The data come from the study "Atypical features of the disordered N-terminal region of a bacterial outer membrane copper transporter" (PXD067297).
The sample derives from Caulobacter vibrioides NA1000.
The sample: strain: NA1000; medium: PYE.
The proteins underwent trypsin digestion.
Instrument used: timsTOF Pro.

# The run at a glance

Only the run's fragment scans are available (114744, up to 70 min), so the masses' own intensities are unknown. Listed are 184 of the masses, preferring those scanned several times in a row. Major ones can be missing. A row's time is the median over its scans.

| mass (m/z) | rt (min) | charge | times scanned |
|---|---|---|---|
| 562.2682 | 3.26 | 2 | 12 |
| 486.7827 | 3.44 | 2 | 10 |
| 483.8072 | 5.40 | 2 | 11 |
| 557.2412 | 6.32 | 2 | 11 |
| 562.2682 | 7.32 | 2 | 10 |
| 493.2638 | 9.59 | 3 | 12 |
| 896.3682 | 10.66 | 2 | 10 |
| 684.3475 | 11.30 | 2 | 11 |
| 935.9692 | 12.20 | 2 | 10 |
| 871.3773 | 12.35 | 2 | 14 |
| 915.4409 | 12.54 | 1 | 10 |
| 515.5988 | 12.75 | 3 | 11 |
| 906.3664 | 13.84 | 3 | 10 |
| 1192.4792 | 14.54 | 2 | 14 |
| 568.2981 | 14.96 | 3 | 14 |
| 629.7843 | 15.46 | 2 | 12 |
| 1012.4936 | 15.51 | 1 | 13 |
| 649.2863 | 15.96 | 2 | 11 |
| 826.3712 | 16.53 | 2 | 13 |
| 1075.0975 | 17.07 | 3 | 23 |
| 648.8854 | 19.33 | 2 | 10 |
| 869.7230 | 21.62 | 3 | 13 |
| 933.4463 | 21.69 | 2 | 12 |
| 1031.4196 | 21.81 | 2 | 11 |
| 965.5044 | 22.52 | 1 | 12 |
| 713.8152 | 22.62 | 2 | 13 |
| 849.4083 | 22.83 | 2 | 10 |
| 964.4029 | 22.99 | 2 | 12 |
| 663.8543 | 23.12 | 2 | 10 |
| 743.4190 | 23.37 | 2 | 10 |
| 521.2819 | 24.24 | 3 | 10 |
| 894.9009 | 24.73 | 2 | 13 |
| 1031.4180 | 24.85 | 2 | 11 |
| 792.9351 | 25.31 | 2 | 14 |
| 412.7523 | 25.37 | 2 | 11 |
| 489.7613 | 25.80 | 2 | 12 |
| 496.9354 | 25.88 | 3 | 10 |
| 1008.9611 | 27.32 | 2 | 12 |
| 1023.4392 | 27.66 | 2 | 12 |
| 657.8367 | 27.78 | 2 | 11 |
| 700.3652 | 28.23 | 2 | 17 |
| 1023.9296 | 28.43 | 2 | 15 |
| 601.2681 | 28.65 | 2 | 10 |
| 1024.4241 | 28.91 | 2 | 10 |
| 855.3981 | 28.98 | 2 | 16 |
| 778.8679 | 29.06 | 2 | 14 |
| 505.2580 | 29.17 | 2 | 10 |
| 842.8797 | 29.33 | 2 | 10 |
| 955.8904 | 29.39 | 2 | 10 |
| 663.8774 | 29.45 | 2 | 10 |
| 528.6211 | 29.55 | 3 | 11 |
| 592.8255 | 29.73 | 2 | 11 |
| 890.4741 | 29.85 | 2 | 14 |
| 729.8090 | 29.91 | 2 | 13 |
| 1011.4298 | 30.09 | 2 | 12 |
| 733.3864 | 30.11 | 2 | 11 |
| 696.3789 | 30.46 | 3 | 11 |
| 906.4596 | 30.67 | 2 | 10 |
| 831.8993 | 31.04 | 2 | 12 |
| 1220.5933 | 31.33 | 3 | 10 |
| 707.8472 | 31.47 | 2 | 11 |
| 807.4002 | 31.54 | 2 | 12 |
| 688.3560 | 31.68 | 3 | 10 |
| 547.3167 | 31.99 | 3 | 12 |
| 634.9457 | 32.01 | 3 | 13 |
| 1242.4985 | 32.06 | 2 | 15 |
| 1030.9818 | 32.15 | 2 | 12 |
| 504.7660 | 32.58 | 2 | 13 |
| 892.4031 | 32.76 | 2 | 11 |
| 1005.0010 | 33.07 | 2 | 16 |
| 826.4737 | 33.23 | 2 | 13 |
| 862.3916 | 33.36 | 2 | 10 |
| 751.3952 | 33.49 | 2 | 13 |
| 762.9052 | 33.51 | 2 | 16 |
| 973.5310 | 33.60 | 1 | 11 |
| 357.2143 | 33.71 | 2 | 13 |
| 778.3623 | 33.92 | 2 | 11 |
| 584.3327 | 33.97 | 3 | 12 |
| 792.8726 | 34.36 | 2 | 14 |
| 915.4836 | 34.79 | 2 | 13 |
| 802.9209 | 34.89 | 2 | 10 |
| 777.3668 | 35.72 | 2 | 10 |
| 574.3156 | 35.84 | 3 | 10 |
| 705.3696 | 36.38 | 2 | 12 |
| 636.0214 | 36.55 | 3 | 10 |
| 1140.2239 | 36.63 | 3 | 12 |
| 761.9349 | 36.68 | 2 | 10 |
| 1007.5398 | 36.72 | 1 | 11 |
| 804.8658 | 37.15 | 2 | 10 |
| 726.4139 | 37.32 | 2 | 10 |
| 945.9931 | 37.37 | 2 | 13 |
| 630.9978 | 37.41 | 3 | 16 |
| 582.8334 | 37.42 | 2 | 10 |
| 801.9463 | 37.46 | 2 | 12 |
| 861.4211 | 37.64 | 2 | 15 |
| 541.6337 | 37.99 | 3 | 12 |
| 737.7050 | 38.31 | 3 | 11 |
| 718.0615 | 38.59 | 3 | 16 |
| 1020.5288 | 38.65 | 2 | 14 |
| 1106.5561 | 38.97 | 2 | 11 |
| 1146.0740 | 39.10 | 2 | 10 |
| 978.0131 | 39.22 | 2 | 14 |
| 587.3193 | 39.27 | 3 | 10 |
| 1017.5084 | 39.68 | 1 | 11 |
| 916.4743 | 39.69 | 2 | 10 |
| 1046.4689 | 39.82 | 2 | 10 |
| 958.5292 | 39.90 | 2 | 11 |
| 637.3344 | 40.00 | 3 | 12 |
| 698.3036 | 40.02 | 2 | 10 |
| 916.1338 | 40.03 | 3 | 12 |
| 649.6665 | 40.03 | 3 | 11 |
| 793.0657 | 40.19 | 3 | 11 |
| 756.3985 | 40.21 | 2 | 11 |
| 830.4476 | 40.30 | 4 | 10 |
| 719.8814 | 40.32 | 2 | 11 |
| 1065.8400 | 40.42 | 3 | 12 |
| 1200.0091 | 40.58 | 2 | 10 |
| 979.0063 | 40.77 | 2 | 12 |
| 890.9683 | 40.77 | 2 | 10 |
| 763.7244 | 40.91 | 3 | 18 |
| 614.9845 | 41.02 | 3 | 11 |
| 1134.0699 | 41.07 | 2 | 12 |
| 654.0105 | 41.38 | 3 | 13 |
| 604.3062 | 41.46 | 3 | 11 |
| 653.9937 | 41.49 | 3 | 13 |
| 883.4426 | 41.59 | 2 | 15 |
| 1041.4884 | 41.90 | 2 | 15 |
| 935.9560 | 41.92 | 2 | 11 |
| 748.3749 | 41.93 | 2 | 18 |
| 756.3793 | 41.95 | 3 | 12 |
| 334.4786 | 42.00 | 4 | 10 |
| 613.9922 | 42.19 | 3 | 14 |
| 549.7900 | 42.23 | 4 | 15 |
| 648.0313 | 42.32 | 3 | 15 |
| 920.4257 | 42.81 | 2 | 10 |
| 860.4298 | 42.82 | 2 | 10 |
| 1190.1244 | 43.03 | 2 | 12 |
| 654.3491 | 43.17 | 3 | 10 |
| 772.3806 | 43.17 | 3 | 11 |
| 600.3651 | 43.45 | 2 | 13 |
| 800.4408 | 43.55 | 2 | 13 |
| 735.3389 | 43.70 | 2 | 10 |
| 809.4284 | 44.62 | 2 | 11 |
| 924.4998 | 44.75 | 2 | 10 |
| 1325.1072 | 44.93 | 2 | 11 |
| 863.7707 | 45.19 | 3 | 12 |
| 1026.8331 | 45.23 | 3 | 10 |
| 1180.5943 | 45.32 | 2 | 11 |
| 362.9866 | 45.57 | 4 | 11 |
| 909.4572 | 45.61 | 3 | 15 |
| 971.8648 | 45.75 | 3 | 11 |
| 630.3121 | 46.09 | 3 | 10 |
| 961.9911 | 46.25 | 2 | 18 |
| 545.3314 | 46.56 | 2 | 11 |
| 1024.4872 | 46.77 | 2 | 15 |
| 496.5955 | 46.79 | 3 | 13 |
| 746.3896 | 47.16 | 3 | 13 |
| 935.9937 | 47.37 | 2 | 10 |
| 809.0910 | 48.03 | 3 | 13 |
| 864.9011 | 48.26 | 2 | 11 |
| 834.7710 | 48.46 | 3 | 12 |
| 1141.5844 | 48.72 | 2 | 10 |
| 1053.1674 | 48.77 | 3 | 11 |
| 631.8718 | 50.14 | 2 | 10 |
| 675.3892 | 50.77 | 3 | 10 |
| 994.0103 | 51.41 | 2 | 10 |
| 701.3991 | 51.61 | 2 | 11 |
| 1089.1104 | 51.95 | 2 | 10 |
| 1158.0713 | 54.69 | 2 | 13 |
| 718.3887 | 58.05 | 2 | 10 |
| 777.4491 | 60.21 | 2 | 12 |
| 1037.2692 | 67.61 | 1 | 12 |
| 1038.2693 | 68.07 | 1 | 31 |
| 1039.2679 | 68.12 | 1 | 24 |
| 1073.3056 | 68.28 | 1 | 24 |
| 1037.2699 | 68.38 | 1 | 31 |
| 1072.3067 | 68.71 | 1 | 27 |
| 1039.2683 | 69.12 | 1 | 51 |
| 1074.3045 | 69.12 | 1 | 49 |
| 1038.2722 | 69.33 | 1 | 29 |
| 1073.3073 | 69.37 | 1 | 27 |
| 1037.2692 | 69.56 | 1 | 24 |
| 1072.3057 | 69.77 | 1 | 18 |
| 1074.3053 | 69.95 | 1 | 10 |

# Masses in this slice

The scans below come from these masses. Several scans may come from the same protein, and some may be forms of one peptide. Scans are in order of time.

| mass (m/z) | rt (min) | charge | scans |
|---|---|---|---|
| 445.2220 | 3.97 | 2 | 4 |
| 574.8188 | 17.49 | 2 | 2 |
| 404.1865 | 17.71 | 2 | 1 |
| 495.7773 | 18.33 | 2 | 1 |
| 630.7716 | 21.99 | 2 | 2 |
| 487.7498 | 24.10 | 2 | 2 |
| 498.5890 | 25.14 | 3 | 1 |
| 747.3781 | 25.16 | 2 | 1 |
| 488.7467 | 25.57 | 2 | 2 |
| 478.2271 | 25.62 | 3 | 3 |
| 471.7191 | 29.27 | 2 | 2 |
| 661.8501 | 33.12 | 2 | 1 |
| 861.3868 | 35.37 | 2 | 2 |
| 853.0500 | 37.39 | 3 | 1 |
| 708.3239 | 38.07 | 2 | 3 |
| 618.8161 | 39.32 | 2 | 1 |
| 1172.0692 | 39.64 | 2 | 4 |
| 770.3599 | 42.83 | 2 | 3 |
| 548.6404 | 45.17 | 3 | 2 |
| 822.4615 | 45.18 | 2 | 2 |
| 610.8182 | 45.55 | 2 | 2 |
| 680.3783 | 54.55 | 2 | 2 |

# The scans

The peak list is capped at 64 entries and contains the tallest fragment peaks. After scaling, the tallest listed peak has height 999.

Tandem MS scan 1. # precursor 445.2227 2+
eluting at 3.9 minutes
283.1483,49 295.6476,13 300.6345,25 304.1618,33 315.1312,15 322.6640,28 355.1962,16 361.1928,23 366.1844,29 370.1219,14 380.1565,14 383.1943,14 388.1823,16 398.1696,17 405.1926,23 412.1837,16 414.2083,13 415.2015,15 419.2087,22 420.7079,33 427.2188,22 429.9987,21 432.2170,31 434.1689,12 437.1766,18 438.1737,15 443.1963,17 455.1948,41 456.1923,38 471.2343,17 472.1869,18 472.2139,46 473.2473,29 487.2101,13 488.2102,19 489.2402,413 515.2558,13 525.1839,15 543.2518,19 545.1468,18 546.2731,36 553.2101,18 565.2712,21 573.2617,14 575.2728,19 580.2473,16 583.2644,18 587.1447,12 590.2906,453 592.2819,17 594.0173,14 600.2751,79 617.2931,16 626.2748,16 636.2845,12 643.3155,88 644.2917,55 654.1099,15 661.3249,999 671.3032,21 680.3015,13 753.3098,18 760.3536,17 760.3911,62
Ion assignments: 295.65 [y5(2+)]; 304.16 [y2]; 315.13 [GQE internal]; 383.19 [b4-H2O]; 414.21 [y3-H2O]; 432.22 [y3]; 471.23 [y4-H2O]; 472.21 [y4-NH3]; 489.24 [y4]; 573.26 [y5-NH3]; 590.29 [y5]; 643.32 [y6-H2O]; 644.29 [y6-NH3]; 661.32 [y6]; 760.39 [y7]
Shortlist:
  EVATGQER (confidence 0.99)
From: Acylamino-acid-releasing enzyme (CCNA_02065, A0A0H3C9P9)

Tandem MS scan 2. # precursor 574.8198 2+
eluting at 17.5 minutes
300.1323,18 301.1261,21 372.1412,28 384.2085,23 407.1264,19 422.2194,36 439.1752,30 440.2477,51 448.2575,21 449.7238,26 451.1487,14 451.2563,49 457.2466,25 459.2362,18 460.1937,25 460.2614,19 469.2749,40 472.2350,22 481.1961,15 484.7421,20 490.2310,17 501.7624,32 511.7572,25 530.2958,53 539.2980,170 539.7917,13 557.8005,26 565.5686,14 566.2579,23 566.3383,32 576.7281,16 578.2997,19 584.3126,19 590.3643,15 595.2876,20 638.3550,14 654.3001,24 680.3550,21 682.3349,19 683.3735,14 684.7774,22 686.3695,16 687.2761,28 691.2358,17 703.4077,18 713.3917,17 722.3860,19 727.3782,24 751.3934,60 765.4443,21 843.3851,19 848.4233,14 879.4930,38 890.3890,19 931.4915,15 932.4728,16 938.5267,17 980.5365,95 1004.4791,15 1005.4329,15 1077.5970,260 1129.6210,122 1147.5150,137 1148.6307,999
Ion assignments: 440.25 [y8(2+)]; 448.26 [y4-H2O]; 457.25 [b9-H2O(2+)]; 469.27 [b5]; 501.76 [b10(2+)]; 530.30 [y10-H2O(2+)]; 539.30 [y10(2+)]; 584.31 [b6]; 680.36 [y6]; 683.37 [b7]; 751.39 [y7]; 879.49 [y8]; 931.49 [b9]; 980.54 [y9]; 1077.60 [y10]; 1148.63 [precursor]
Shortlist:
  APTKADVFTAK (confidence 0.99)
From: Acylamino-acid-releasing enzyme (CCNA_02065, A0A0H3C9P9)

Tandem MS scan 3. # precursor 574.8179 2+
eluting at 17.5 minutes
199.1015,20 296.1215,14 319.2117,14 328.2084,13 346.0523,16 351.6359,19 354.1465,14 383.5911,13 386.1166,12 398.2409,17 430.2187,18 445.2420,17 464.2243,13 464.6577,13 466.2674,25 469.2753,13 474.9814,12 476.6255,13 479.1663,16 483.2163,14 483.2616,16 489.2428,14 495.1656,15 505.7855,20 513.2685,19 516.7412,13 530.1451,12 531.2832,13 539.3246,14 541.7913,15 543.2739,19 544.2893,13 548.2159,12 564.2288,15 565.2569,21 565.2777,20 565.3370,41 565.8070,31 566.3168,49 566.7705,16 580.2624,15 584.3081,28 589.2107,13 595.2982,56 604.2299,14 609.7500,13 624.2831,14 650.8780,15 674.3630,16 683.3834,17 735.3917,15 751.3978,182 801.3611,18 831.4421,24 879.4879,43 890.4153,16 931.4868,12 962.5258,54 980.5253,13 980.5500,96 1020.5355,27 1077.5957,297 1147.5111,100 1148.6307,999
Same precursor as scan 2 and at about the same time. Shared peaks include scan 2's b5, b6, b7, b9, y7, y8, y9 and y10.
Ion assignments: 398.24 [b4]; 466.27 [y4]; 469.28 [b5]; 513.27 [PTKAD internal]; 565.34 [y5]; 565.81 [precursor-H2O(2+)]; 566.32 [precursor-NH3(2+)]; 584.31 [b6]; 683.38 [b7]; 751.40 [y7]; 879.49 [y8]; 931.49 [b9]; 962.53 [y9-H2O]; 980.55 [y9]; 1077.60 [y10]; 1148.63 [precursor]
Shortlist:
  APTKADVFTAK (confidence 0.99)
From: Acylamino-acid-releasing enzyme (CCNA_02065, A0A0H3C9P9)

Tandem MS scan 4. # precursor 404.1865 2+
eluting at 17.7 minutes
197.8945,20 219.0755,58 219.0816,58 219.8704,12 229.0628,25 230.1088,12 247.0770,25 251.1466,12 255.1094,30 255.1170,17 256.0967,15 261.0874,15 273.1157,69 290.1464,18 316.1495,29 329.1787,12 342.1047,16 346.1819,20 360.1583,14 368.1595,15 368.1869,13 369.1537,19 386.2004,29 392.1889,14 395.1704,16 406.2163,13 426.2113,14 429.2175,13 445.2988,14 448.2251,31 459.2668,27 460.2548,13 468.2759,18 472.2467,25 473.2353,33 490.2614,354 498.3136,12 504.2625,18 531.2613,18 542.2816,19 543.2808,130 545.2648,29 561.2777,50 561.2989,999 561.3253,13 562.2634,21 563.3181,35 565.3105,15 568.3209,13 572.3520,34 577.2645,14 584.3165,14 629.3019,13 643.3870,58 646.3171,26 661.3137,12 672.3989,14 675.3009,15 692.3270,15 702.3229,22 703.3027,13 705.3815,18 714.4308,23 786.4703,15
Ion assignments: 219.08 [a2]; 229.06 [b2-H2O]; 247.08 [b2]; 273.12 [y2-NH3]; 290.15 [y2]; 316.15 [SLD internal]; 386.20 [y3-NH3]; 472.25 [y4-H2O]; 473.24 [y4-NH3]; 490.26 [y4]; 543.28 [y5-H2O]; 561.30 [y5]
Shortlist:
  DMASLDR (confidence 0.90)
From: Acylamino-acid-releasing enzyme (CCNA_02065, A0A0H3C9P9)

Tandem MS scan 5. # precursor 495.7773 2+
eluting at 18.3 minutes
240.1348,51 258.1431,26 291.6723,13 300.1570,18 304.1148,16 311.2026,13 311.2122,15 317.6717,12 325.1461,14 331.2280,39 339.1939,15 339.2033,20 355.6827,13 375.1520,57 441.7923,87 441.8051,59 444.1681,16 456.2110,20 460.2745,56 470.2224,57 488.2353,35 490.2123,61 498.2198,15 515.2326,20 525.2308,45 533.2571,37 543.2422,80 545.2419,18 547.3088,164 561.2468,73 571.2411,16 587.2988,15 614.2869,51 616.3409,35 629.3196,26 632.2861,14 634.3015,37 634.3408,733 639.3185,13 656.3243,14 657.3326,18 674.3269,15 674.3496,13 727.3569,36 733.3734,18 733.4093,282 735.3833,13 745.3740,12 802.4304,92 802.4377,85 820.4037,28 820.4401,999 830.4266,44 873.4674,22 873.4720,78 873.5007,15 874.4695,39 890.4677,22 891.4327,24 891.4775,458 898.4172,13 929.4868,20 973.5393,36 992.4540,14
Ion assignments: 240.13 [b3-H2O]; 258.14 [b3]; 304.11 [SSE internal]; 317.67 [y6(2+)]; 339.20 [b4-H2O]; 375.15 [SSEA internal]; 460.27 [y4]; 547.31 [y5]; 634.34 [y6]; 733.41 [y7]; 802.43 [y8-H2O]; 820.44 [y8]; 873.47 [y9-H2O]; 891.48 [y9]
Shortlist:
  VASVSSEALK (confidence 0.99)
From: Acylamino-acid-releasing enzyme (CCNA_02065, A0A0H3C9P9)

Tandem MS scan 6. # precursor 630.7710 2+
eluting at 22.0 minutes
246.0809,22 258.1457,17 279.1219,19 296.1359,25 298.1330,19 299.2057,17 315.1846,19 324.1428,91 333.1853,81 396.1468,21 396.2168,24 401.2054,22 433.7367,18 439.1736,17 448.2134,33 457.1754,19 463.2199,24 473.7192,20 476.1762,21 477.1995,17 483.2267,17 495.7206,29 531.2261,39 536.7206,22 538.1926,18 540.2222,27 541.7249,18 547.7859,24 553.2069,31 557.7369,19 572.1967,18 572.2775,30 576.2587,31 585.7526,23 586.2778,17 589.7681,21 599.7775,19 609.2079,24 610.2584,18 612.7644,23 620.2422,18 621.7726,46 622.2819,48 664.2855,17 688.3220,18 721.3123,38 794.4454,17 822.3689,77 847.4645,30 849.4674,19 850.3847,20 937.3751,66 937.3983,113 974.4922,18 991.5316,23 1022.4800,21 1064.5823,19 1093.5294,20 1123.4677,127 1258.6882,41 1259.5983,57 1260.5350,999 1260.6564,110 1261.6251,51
Ion assignments: 324.14 [b2]; 333.19 [y3]; 439.17 [b3]; 448.21 [y4]; 540.22 [b4]; 621.77 [precursor-H2O(2+)]; 721.31 [y6]; 822.37 [y7]; 937.40 [y8]; 1123.47 [y9]; 1260.54 [precursor]
Shortlist:
  HWDTWSDGTR (confidence 0.99)
From: Acylamino-acid-releasing enzyme (CCNA_02065, A0A0H3C9P9)

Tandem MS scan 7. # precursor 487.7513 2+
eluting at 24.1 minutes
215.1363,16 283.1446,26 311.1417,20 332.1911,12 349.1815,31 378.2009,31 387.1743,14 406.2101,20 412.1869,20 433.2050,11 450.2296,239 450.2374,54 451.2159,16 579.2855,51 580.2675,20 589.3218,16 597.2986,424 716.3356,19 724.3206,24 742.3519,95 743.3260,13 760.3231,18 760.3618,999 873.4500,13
Ion assignments: 215.14 [b2]; 349.18 [y3]; 378.20 [b3]; 412.19 [YFT internal]; 433.21 [y4-NH3]; 450.23 [y4]; 579.29 [y5-H2O]; 580.27 [y5-NH3]; 597.30 [y5]; 742.35 [y6-H2O]; 743.33 [y6-NH3]; 760.36 [y6]; 873.45 [y7]
Shortlist:
  TIYFTSSR (confidence 0.99)
From: Acylamino-acid-releasing enzyme (CCNA_02065, A0A0H3C9P9)

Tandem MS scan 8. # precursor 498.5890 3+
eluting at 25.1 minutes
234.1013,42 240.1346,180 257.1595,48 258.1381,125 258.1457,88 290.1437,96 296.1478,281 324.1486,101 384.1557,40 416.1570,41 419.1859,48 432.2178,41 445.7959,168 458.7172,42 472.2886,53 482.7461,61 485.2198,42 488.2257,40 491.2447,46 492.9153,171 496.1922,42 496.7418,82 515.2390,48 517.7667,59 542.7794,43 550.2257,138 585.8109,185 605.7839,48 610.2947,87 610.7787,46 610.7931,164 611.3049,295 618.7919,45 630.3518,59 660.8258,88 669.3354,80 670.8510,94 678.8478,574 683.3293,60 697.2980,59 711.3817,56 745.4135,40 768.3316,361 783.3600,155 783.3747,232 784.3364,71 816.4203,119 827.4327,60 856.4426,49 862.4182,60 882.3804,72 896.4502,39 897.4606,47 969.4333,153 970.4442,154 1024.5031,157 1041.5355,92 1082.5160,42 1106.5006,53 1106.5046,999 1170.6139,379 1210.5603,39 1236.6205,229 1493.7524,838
Ion assignments: 257.16 [y2-H2O]; 258.15 [y2-NH3]; 296.15 [a2]; 324.15 [b2]; 492.92 [precursor-NH3(3+)]; 496.19 [b4]; 515.24 [WGDR internal]; 585.81 [y10(2+)]; 610.29 [b10(2+)]; 678.85 [y11(2+)]; 745.41 [y6]; 862.42 [b7]; 1106.50 [b9]; 1170.61 [y10]; 1493.75 [precursor]
Shortlist:
  HWGDRPLEDLQK (confidence 0.99)
From: Acylamino-acid-releasing enzyme (CCNA_02065, A0A0H3C9P9)

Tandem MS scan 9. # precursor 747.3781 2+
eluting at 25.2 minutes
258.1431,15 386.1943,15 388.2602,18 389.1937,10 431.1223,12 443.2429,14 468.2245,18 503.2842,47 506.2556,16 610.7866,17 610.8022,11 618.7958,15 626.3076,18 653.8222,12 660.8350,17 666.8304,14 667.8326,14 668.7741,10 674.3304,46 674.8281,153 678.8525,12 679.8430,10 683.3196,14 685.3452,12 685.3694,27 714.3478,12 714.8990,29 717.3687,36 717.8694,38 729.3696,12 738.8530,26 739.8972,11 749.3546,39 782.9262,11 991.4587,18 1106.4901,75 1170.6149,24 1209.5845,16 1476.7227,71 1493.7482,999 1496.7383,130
The same neutral mass as scan 8, at another charge and at about the same time. Recurring here: scan 8's b9, y10 and y11(2+).
Ion assignments: 258.14 [y2-NH3]; 388.26 [y3]; 503.28 [y4]; 674.33 [b11(2+)]; 678.85 [y11(2+)]; 738.85 [precursor-NH3(2+)]; 749.35 [b6]; 991.46 [b8]; 1106.49 [b9]; 1170.61 [y10]; 1493.75 [precursor]
Shortlist:
  HWGDRPLEDLQK (confidence 0.99)
From: Acylamino-acid-releasing enzyme (CCNA_02065, A0A0H3C9P9)

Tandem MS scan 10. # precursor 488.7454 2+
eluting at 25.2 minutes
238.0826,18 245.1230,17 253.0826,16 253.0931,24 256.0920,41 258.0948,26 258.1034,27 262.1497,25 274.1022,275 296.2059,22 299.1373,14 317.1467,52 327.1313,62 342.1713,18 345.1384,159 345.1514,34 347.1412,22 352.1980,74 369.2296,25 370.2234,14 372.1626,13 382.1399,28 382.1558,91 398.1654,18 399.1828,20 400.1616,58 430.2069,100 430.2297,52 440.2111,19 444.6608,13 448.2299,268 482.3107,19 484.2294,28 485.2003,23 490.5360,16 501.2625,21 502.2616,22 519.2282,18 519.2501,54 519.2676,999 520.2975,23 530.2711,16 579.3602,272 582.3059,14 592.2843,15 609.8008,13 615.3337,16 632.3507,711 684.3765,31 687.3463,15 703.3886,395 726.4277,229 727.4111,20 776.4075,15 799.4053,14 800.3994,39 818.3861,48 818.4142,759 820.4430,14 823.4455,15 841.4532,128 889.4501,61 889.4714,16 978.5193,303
Ion assignments: 245.12 [y2-NH3]; 256.09 [b3-H2O]; 262.15 [y2]; 274.10 [b3]; 317.15 [a4]; 327.13 [b4-H2O]; 345.14 [b4]; 352.20 [y6(2+)]; 440.21 [b5-H2O]; 448.23 [y3]; 519.27 [y4]; 632.35 [y5]; 703.39 [y6]; 800.40 [y7-H2O]; 818.41 [y7]; 889.45 [y8]
Shortlist:
  SADAIAWSR (confidence 0.99)
From: Acylamino-acid-releasing enzyme (CCNA_02065, A0A0H3C9P9)

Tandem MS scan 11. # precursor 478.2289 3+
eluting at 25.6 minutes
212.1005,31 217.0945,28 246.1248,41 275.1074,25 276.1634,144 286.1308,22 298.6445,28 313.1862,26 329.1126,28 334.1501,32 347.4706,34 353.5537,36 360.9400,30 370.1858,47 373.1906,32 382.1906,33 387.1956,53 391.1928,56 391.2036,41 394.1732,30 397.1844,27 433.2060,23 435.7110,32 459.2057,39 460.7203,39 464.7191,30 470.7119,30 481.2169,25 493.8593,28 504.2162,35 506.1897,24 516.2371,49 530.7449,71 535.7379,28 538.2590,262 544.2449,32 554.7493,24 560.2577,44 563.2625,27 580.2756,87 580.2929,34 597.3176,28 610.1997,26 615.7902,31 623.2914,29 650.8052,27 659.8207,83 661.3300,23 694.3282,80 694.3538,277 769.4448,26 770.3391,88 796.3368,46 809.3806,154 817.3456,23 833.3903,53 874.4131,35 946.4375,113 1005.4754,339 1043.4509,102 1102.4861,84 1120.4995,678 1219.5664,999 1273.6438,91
Ion assignments: 246.12 [a2]; 276.16 [y2]; 373.19 [b3]; 391.19 [y3]; 464.72 [y8-H2O(2+)]; 530.74 [y9(2+)]; 538.26 [y4]; 580.28 [y10(2+)]; 694.35 [y6]; 796.34 [b7]; 809.38 [y7]; 946.44 [y8]; 1043.45 [y9-NH3]
Shortlist:
  C[Carbamidomethyl]LVNHDGVFDTR (confidence 0.99)
From: Acylamino-acid-releasing enzyme (CCNA_02065, A0A0H3C9P9)

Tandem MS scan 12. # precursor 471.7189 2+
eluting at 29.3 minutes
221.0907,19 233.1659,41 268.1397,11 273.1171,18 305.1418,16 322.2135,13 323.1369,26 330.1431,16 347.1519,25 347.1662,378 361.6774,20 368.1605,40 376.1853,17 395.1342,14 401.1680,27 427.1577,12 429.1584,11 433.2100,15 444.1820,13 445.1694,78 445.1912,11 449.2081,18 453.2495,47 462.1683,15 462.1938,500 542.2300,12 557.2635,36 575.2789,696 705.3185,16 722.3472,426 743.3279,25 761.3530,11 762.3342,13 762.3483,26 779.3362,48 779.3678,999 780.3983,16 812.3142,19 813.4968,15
Ion assignments: 221.09 [b2]; 273.12 [y2-NH3]; 330.14 [y3-NH3]; 347.17 [y3]; 361.68 [y6(2+)]; 368.16 [b3]; 376.19 [FLD internal]; 401.17 [LDGD internal]; 433.21 [GFLD internal]; 444.18 [y4-H2O]; 445.17 [y4-NH3]; 462.19 [y4]; 557.26 [y5-H2O]; 575.28 [y5]; 705.32 [y6-NH3]; 722.35 [y6]; 761.35 [y7-H2O]; 762.35 [y7-NH3]; 779.37 [y7]
Shortlist:
  YGFLDGDR (confidence 0.99)
From: Acylamino-acid-releasing enzyme (CCNA_02065, A0A0H3C9P9)

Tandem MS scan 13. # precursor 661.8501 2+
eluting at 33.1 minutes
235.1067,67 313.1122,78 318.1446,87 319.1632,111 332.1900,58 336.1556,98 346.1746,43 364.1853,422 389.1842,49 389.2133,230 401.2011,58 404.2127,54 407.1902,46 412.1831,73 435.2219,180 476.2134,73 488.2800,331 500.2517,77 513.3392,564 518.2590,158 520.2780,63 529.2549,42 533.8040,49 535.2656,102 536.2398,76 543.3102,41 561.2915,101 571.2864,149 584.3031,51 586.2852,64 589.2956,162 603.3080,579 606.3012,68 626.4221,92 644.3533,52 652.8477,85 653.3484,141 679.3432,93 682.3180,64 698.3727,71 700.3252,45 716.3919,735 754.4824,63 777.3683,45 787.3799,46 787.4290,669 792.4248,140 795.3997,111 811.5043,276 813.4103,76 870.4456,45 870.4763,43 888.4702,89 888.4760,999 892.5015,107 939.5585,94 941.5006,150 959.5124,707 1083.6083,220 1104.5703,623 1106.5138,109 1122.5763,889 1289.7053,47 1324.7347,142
Ion assignments: 235.11 [YA internal]; 318.14 [YAT-H2O internal]; 332.19 [y3]; 336.16 [YAT internal]; 346.17 [b3-H2O]; 364.19 [b3]; 389.21 [y4]; 401.20 [TALD internal]; 407.19 [YATA internal]; 435.22 [b4]; 488.28 [y5]; 518.26 [b5-H2O]; 586.29 [y6-NH3]; 589.30 [b6-H2O]; 603.31 [y6]; 652.85 [precursor-H2O(2+)]; 716.39 [y7]; 787.43 [y8]; 888.48 [y9]; 941.50 [y10-H2O]; 959.51 [y10]; 1104.57 [y11-H2O]; 1122.58 [y11]
Shortlist:
  SIYATALDVGQGK (confidence 0.99)
From: Acylamino-acid-releasing enzyme (CCNA_02065, A0A0H3C9P9)

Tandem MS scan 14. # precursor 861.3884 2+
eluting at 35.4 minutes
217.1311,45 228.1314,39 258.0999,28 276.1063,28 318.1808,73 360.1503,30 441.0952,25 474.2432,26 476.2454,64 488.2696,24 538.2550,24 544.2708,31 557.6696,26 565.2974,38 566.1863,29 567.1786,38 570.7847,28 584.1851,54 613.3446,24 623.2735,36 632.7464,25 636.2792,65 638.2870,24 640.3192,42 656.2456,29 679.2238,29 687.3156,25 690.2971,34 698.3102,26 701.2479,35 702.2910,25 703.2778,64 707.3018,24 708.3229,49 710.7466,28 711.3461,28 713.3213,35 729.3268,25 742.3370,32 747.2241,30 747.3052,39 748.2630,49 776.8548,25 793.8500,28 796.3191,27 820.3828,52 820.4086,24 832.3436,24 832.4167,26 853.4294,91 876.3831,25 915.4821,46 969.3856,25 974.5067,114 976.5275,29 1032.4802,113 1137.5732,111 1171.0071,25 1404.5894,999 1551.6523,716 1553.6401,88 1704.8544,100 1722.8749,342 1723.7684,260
Ion assignments: 318.18 [b3]; 476.25 [y4]; 636.28 [y5]; 690.30 [b6]; 707.30 [y6]; 820.41 [y7]; 1032.48 [y9]; 1404.59 [y12]; 1551.65 [y13]
Shortlist:
  AVFPDC[Carbamidomethyl]PDLAC[Carbamidomethyl]TEAR (confidence 0.99)
From: Acylamino-acid-releasing enzyme (CCNA_02065, A0A0H3C9P9)

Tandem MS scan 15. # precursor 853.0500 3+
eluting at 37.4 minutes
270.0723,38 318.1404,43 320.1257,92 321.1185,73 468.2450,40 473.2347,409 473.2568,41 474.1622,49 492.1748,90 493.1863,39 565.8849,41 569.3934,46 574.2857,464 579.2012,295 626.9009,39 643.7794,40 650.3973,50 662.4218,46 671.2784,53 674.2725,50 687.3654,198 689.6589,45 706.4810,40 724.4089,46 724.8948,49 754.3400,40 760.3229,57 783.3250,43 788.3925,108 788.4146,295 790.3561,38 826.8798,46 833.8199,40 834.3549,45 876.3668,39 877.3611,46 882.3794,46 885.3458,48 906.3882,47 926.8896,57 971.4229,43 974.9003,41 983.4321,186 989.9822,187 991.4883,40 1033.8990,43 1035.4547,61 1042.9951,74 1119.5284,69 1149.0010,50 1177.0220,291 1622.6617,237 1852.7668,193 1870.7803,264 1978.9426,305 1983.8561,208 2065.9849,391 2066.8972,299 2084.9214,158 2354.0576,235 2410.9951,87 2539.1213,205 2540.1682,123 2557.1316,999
Ion assignments: 320.13 [b3]; 468.25 [y8(2+)]; 473.23 [y4]; 474.16 [b5-H2O]; 492.17 [b5]; 574.29 [y5]; 579.20 [b6]; 687.37 [y6]; 788.41 [y7]; 826.88 [y15(2+)]; 876.37 [b17-H2O(2+)]; 926.89 [b18-H2O(2+)]; 983.43 [b19-H2O(2+)]; 989.98 [y18(2+)]; 1119.53 [y21(2+)]; 1149.00 [b22(2+)]; 1177.02 [y22(2+)]; 1622.66 [b16]; 1852.77 [b18-H2O]; 1870.78 [b18]; 1978.94 [y18]; 1983.86 [b19]; 2065.98 [y19]; 2066.90 [b20-H2O]; 2084.92 [b20]; 2411.00 [b23]; 2557.13 [precursor]
Shortlist:
  GFDGDSPTKPFGGDEDFTITPDNK (confidence 0.99)
From: Acylamino-acid-releasing enzyme (CCNA_02065, A0A0H3C9P9)

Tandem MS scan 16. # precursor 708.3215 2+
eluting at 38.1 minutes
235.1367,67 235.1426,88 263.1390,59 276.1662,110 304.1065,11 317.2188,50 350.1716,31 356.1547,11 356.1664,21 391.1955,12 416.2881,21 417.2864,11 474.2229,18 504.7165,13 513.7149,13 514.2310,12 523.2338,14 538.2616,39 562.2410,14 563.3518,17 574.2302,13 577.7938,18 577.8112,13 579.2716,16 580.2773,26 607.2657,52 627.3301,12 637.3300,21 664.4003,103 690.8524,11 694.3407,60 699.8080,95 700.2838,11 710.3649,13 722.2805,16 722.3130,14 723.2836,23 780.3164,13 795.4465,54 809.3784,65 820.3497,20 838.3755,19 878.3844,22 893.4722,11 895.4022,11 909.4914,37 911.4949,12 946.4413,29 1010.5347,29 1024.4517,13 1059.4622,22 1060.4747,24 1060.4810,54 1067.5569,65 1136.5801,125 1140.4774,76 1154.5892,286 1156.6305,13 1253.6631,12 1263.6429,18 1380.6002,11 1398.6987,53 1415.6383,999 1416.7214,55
Compared with scan 11, the neutral mass is about 17.04 Da lighter. Shared peaks include that scan's y2, y3, y4, y7, y8 and y10(2+).
Ion assignments: 276.17 [y2]; 356.17 [b3]; 391.20 [y3]; 504.72 [b9-NH3(2+)]; 538.26 [y4]; 579.27 [a5]; 580.28 [y10(2+)]; 607.27 [b5]; 637.33 [y5]; 699.81 [precursor-NH3(2+)]; 809.38 [y7]; 878.38 [b8]; 946.44 [y8]; 1060.48 [y9]; 1140.48 [b10]; 1415.64 [precursor]
Shortlist:
  C[Pyro-carbamidomethyl]LVNHDGVFDTR (confidence 0.75)
From: Acylamino-acid-releasing enzyme (CCNA_02065, A0A0H3C9P9), if the peptide is right

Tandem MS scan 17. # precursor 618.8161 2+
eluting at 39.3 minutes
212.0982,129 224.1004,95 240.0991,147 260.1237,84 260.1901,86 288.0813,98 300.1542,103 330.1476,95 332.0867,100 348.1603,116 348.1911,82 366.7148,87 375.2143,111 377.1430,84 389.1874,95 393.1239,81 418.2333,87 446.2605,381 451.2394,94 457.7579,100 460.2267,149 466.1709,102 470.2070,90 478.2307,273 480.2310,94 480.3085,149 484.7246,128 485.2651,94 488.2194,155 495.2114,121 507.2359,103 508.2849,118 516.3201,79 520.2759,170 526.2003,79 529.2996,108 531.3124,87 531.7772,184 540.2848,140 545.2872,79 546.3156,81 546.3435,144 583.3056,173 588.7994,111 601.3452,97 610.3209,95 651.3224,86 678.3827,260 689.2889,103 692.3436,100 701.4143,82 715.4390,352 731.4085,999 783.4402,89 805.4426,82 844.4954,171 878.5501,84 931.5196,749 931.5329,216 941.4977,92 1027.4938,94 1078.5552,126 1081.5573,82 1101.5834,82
Ion assignments: 300.15 [ADL internal]; 330.15 [M[Oxidation]SL-H2O internal]; 348.16 [M[Oxidation]SL internal]; 446.26 [y4]; 457.76 [y8-NH3(2+)]; 488.22 [b5-H2O]; 583.31 [y10(2+)]; 731.41 [y6]; 844.50 [y7]; 931.52 [y8]; 1078.56 [y9]
Shortlist:
  ASM[Oxidation]SLWVADLK (confidence 0.99)
From: Acylamino-acid-releasing enzyme (CCNA_02065, A0A0H3C9P9)

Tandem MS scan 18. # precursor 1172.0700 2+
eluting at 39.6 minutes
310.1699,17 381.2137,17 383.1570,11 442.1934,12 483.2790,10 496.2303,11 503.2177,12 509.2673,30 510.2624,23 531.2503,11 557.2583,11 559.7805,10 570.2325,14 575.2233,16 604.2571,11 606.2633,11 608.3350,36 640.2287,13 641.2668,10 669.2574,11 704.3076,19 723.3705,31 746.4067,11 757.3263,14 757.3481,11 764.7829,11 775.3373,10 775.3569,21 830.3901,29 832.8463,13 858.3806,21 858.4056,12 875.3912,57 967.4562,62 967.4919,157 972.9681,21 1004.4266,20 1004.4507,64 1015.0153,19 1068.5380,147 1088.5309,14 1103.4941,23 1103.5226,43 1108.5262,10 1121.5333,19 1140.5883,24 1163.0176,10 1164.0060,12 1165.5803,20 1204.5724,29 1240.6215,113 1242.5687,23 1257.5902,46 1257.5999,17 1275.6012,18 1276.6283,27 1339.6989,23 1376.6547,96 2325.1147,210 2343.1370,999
Ion assignments: 381.21 [y3]; 509.27 [y4]; 608.34 [y5]; 704.31 [b7]; 723.37 [y6]; 757.33 [b8-H2O]; 775.34 [b8]; 858.38 [b9-H2O]; 967.49 [y8]; 1004.45 [b10]; 1068.54 [y9]; 1103.52 [b11]; 1121.53 [y21(2+)]; 1204.57 [b12]; 1240.62 [y11]; 1257.60 [b13-H2O]; 1275.60 [b13]; 1339.70 [y12]; 1376.65 [b14]; 2343.14 [precursor]
Shortlist:
  TDVTGETATQVTATPFDVQAYK (confidence 0.99)
From: Acylamino-acid-releasing enzyme (CCNA_02065, A0A0H3C9P9)

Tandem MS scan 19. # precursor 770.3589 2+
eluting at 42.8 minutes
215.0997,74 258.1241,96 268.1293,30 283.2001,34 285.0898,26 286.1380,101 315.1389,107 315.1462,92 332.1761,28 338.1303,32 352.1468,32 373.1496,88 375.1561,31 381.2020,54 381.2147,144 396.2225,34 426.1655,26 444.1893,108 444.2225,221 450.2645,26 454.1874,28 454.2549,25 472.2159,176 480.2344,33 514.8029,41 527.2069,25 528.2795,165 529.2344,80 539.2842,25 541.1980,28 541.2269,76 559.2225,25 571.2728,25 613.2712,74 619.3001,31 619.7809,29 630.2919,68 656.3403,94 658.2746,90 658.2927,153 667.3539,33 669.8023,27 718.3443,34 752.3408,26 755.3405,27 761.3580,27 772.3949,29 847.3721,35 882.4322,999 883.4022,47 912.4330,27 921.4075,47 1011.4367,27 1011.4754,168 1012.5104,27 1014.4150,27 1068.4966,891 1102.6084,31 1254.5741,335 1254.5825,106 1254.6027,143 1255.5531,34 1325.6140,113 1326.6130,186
Ion assignments: 215.10 [b2]; 258.12 [AW internal]; 268.13 [b3-H2O]; 286.14 [b3]; 315.15 [AWG internal]; 373.15 [WGE internal]; 381.21 [y3]; 444.19 [AWGE internal]; 444.22 [a4]; 472.22 [b4]; 528.28 [y4]; 529.23 [b5]; 656.34 [y5]; 658.27 [b6]; 755.34 [b7]; 761.36 [precursor-H2O(2+)]; 882.43 [y7]; 1011.48 [y8]; 1068.50 [y9]; 1254.58 [y10]; 1325.61 [y11]
Shortlist:
  DVAWGEPEQFSFK (confidence 0.99)
From: Acylamino-acid-releasing enzyme (CCNA_02065, A0A0H3C9P9)

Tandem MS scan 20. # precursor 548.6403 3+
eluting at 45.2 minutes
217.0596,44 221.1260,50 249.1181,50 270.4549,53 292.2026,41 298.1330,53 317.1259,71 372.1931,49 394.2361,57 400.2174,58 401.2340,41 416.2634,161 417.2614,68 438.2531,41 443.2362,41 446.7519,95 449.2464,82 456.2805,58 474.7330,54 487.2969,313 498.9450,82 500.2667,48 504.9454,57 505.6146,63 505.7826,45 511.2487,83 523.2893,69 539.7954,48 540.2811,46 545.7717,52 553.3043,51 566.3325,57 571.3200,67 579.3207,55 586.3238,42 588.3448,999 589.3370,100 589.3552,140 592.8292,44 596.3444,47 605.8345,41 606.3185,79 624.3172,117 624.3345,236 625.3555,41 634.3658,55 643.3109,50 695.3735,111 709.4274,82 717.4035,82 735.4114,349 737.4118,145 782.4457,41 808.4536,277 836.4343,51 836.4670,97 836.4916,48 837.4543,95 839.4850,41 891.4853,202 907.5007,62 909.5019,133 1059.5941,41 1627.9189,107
Ion assignments: 292.20 [b3-H2O]; 416.26 [y3]; 487.30 [y4]; 511.25 [PVEQG internal]; 571.32 [y5-NH3]; 588.34 [y5]; 606.32 [b6-H2O]; 624.33 [b6]; 709.43 [a7]; 735.41 [y6]; 737.41 [b7]; 808.45 [b8]; 836.47 [y7]; 891.49 [b9-H2O]; 907.50 [y8]; 909.50 [b9]; 1059.59 [y10-H2O]
Shortlist:
  IPVEQGLATFTALQR (confidence 0.99)
From: Acylamino-acid-releasing enzyme (CCNA_02065, A0A0H3C9P9)

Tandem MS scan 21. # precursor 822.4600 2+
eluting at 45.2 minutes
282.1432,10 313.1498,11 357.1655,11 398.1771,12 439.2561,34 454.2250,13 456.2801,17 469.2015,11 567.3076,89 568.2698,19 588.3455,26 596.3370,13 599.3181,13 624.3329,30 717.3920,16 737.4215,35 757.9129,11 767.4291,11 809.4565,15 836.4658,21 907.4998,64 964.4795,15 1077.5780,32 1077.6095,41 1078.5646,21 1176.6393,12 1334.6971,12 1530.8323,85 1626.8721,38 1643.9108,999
Same neutral mass as scan 20, at another charge and at about the same time. Recurring here: that scan's b6, b7, y5, y7 and y8.
Ion assignments: 439.26 [b4]; 567.31 [b5]; 588.35 [y5]; 596.34 [a6]; 624.33 [b6]; 717.39 [y13(2+)]; 737.42 [b7]; 836.47 [y7]; 907.50 [y8]; 1077.61 [y10]; 1334.70 [y12]; 1530.83 [y14]; 1643.91 [precursor]
Shortlist:
  IPVEQGLATFTALQR (confidence 0.99)
From: Acylamino-acid-releasing enzyme (CCNA_02065, A0A0H3C9P9)

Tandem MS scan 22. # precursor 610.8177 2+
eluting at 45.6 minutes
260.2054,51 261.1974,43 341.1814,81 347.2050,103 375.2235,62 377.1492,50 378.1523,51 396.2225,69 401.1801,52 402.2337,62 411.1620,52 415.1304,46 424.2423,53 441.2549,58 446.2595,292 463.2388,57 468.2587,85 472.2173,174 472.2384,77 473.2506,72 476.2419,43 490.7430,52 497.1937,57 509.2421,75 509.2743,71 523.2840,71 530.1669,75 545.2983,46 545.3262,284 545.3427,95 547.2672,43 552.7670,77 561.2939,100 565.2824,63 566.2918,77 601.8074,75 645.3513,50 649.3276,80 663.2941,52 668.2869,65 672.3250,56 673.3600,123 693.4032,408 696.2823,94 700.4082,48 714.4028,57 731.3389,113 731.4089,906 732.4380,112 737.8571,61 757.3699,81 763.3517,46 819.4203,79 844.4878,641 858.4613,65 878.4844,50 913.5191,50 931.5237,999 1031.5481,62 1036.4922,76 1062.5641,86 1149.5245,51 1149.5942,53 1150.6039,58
Compared with scan 17, this peptide measures about 16.00 Da lighter. Shared peaks include scan 17's y4, y6, y7 and y8. Shifted by that mass: scan 17's y9 to 1062.56.
Ion assignments: 375.22 [y3]; 377.15 [b4]; 446.26 [y4]; 472.22 [b5-H2O]; 545.33 [y5]; 566.29 [y10-H2O(2+)]; 731.41 [y6]; 757.37 [b7-H2O]; 844.49 [y7]; 913.52 [y8-H2O]; 931.52 [y8]; 1062.56 [y9]; 1149.59 [y10]; 1150.60 [y10 iso1]
Shortlist:
  ASMSLWVADLK (confidence 0.99)
From: Acylamino-acid-releasing enzyme (CCNA_02065, A0A0H3C9P9)

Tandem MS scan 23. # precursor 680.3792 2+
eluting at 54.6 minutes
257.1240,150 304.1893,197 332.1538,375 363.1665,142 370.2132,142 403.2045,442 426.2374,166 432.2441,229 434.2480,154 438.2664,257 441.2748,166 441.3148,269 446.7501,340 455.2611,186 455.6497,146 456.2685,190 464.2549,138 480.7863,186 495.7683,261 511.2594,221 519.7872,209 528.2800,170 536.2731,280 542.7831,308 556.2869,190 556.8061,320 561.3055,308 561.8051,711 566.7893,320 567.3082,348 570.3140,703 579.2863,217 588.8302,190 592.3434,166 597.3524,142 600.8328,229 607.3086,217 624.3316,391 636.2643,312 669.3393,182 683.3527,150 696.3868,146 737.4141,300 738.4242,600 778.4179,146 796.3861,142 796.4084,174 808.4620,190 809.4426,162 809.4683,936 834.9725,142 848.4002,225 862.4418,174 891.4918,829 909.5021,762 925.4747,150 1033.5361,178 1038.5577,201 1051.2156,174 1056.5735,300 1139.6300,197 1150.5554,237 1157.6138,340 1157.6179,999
Against scan 20, this peptide measures about 284.16 Da lighter. The peaks in common include scan 20's b6, b7, b8 and b9. Moved by the same mass: scan 20's y5 to 304.19 (y3 here).
Ion assignments: 304.19 [y3]; 567.31 [b5]; 607.31 [b6-NH3]; 624.33 [b6]; 737.41 [b7]; 808.46 [b8]; 891.49 [b9-H2O]; 909.50 [b9]; 1033.54 [y10-NH3]; 1038.56 [b10-H2O]; 1056.57 [b10]; 1139.63 [b11-H2O]; 1157.62 [b11]
Shortlist:
  IPVEQGLATFTAL (confidence 0.99)
From: Acylamino-acid-releasing enzyme (CCNA_02065, A0A0H3C9P9)

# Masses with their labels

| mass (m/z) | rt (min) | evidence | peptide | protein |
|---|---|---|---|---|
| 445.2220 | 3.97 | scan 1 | EVATGQER | Acylamino-acid-releasing enzyme (A0A0H3C9P9) |
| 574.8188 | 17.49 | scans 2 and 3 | APTKADVFTAK | Acylamino-acid-releasing enzyme (A0A0H3C9P9) |
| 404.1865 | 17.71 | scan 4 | DMASLDR | Acylamino-acid-releasing enzyme (A0A0H3C9P9) |
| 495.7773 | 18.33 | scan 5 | VASVSSEALK | Acylamino-acid-releasing enzyme (A0A0H3C9P9) |
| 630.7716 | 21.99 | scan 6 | HWDTWSDGTR | Acylamino-acid-releasing enzyme (A0A0H3C9P9) |
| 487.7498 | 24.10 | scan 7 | TIYFTSSR | Acylamino-acid-releasing enzyme (A0A0H3C9P9) |
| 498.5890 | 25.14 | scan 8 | HWGDRPLEDLQK | Acylamino-acid-releasing enzyme (A0A0H3C9P9) |
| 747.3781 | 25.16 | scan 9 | HWGDRPLEDLQK | Acylamino-acid-releasing enzyme (A0A0H3C9P9) |
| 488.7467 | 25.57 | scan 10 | SADAIAWSR | Acylamino-acid-releasing enzyme (A0A0H3C9P9) |
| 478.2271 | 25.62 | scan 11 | C[Carbamidomethyl]LVNHDGVFDTR | Acylamino-acid-releasing enzyme (A0A0H3C9P9) |
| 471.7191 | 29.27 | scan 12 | YGFLDGDR | Acylamino-acid-releasing enzyme (A0A0H3C9P9) |
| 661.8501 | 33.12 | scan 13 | SIYATALDVGQGK | Acylamino-acid-releasing enzyme (A0A0H3C9P9) |
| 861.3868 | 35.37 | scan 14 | AVFPDC[Carbamidomethyl]PDLAC[Carbamidomethyl]TEAR | Acylamino-acid-releasing enzyme (A0A0H3C9P9) |
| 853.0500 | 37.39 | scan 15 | GFDGDSPTKPFGGDEDFTITPDNK | Acylamino-acid-releasing enzyme (A0A0H3C9P9) |
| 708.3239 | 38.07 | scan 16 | C[Pyro-carbamidomethyl]LVNHDGVFDTR (uncertain) | Acylamino-acid-releasing enzyme (A0A0H3C9P9), if the peptide is right |
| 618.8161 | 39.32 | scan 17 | ASM[Oxidation]SLWVADLK | Acylamino-acid-releasing enzyme (A0A0H3C9P9) |
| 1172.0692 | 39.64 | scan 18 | TDVTGETATQVTATPFDVQAYK | Acylamino-acid-releasing enzyme (A0A0H3C9P9) |
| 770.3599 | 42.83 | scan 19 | DVAWGEPEQFSFK | Acylamino-acid-releasing enzyme (A0A0H3C9P9) |
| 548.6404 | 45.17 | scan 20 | IPVEQGLATFTALQR | Acylamino-acid-releasing enzyme (A0A0H3C9P9) |
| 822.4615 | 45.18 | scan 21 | IPVEQGLATFTALQR | Acylamino-acid-releasing enzyme (A0A0H3C9P9) |
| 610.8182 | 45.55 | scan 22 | ASMSLWVADLK | Acylamino-acid-releasing enzyme (A0A0H3C9P9) |
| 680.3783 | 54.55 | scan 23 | IPVEQGLATFTAL | Acylamino-acid-releasing enzyme (A0A0H3C9P9) |

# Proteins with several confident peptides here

- Scans 1, 2, 3, 4, 5, 6, 7, 8, 9, 10, 11, 12, 13, 14, 15, 17, 18, 19, 20, 21, 22 and 23: 18 peptides of Acylamino-acid-releasing enzyme (CCNA_02065, A0A0H3C9P9). These scans cover residues 30-47, 74-84, 110-117, 127-148, 161-175, 196-205, 229-252, 327-334, 343-351, 355-367, 422-444, 523-534, 543-550, 576-587 and 641-655 of its 700 residues. Scan 16 may belong here too.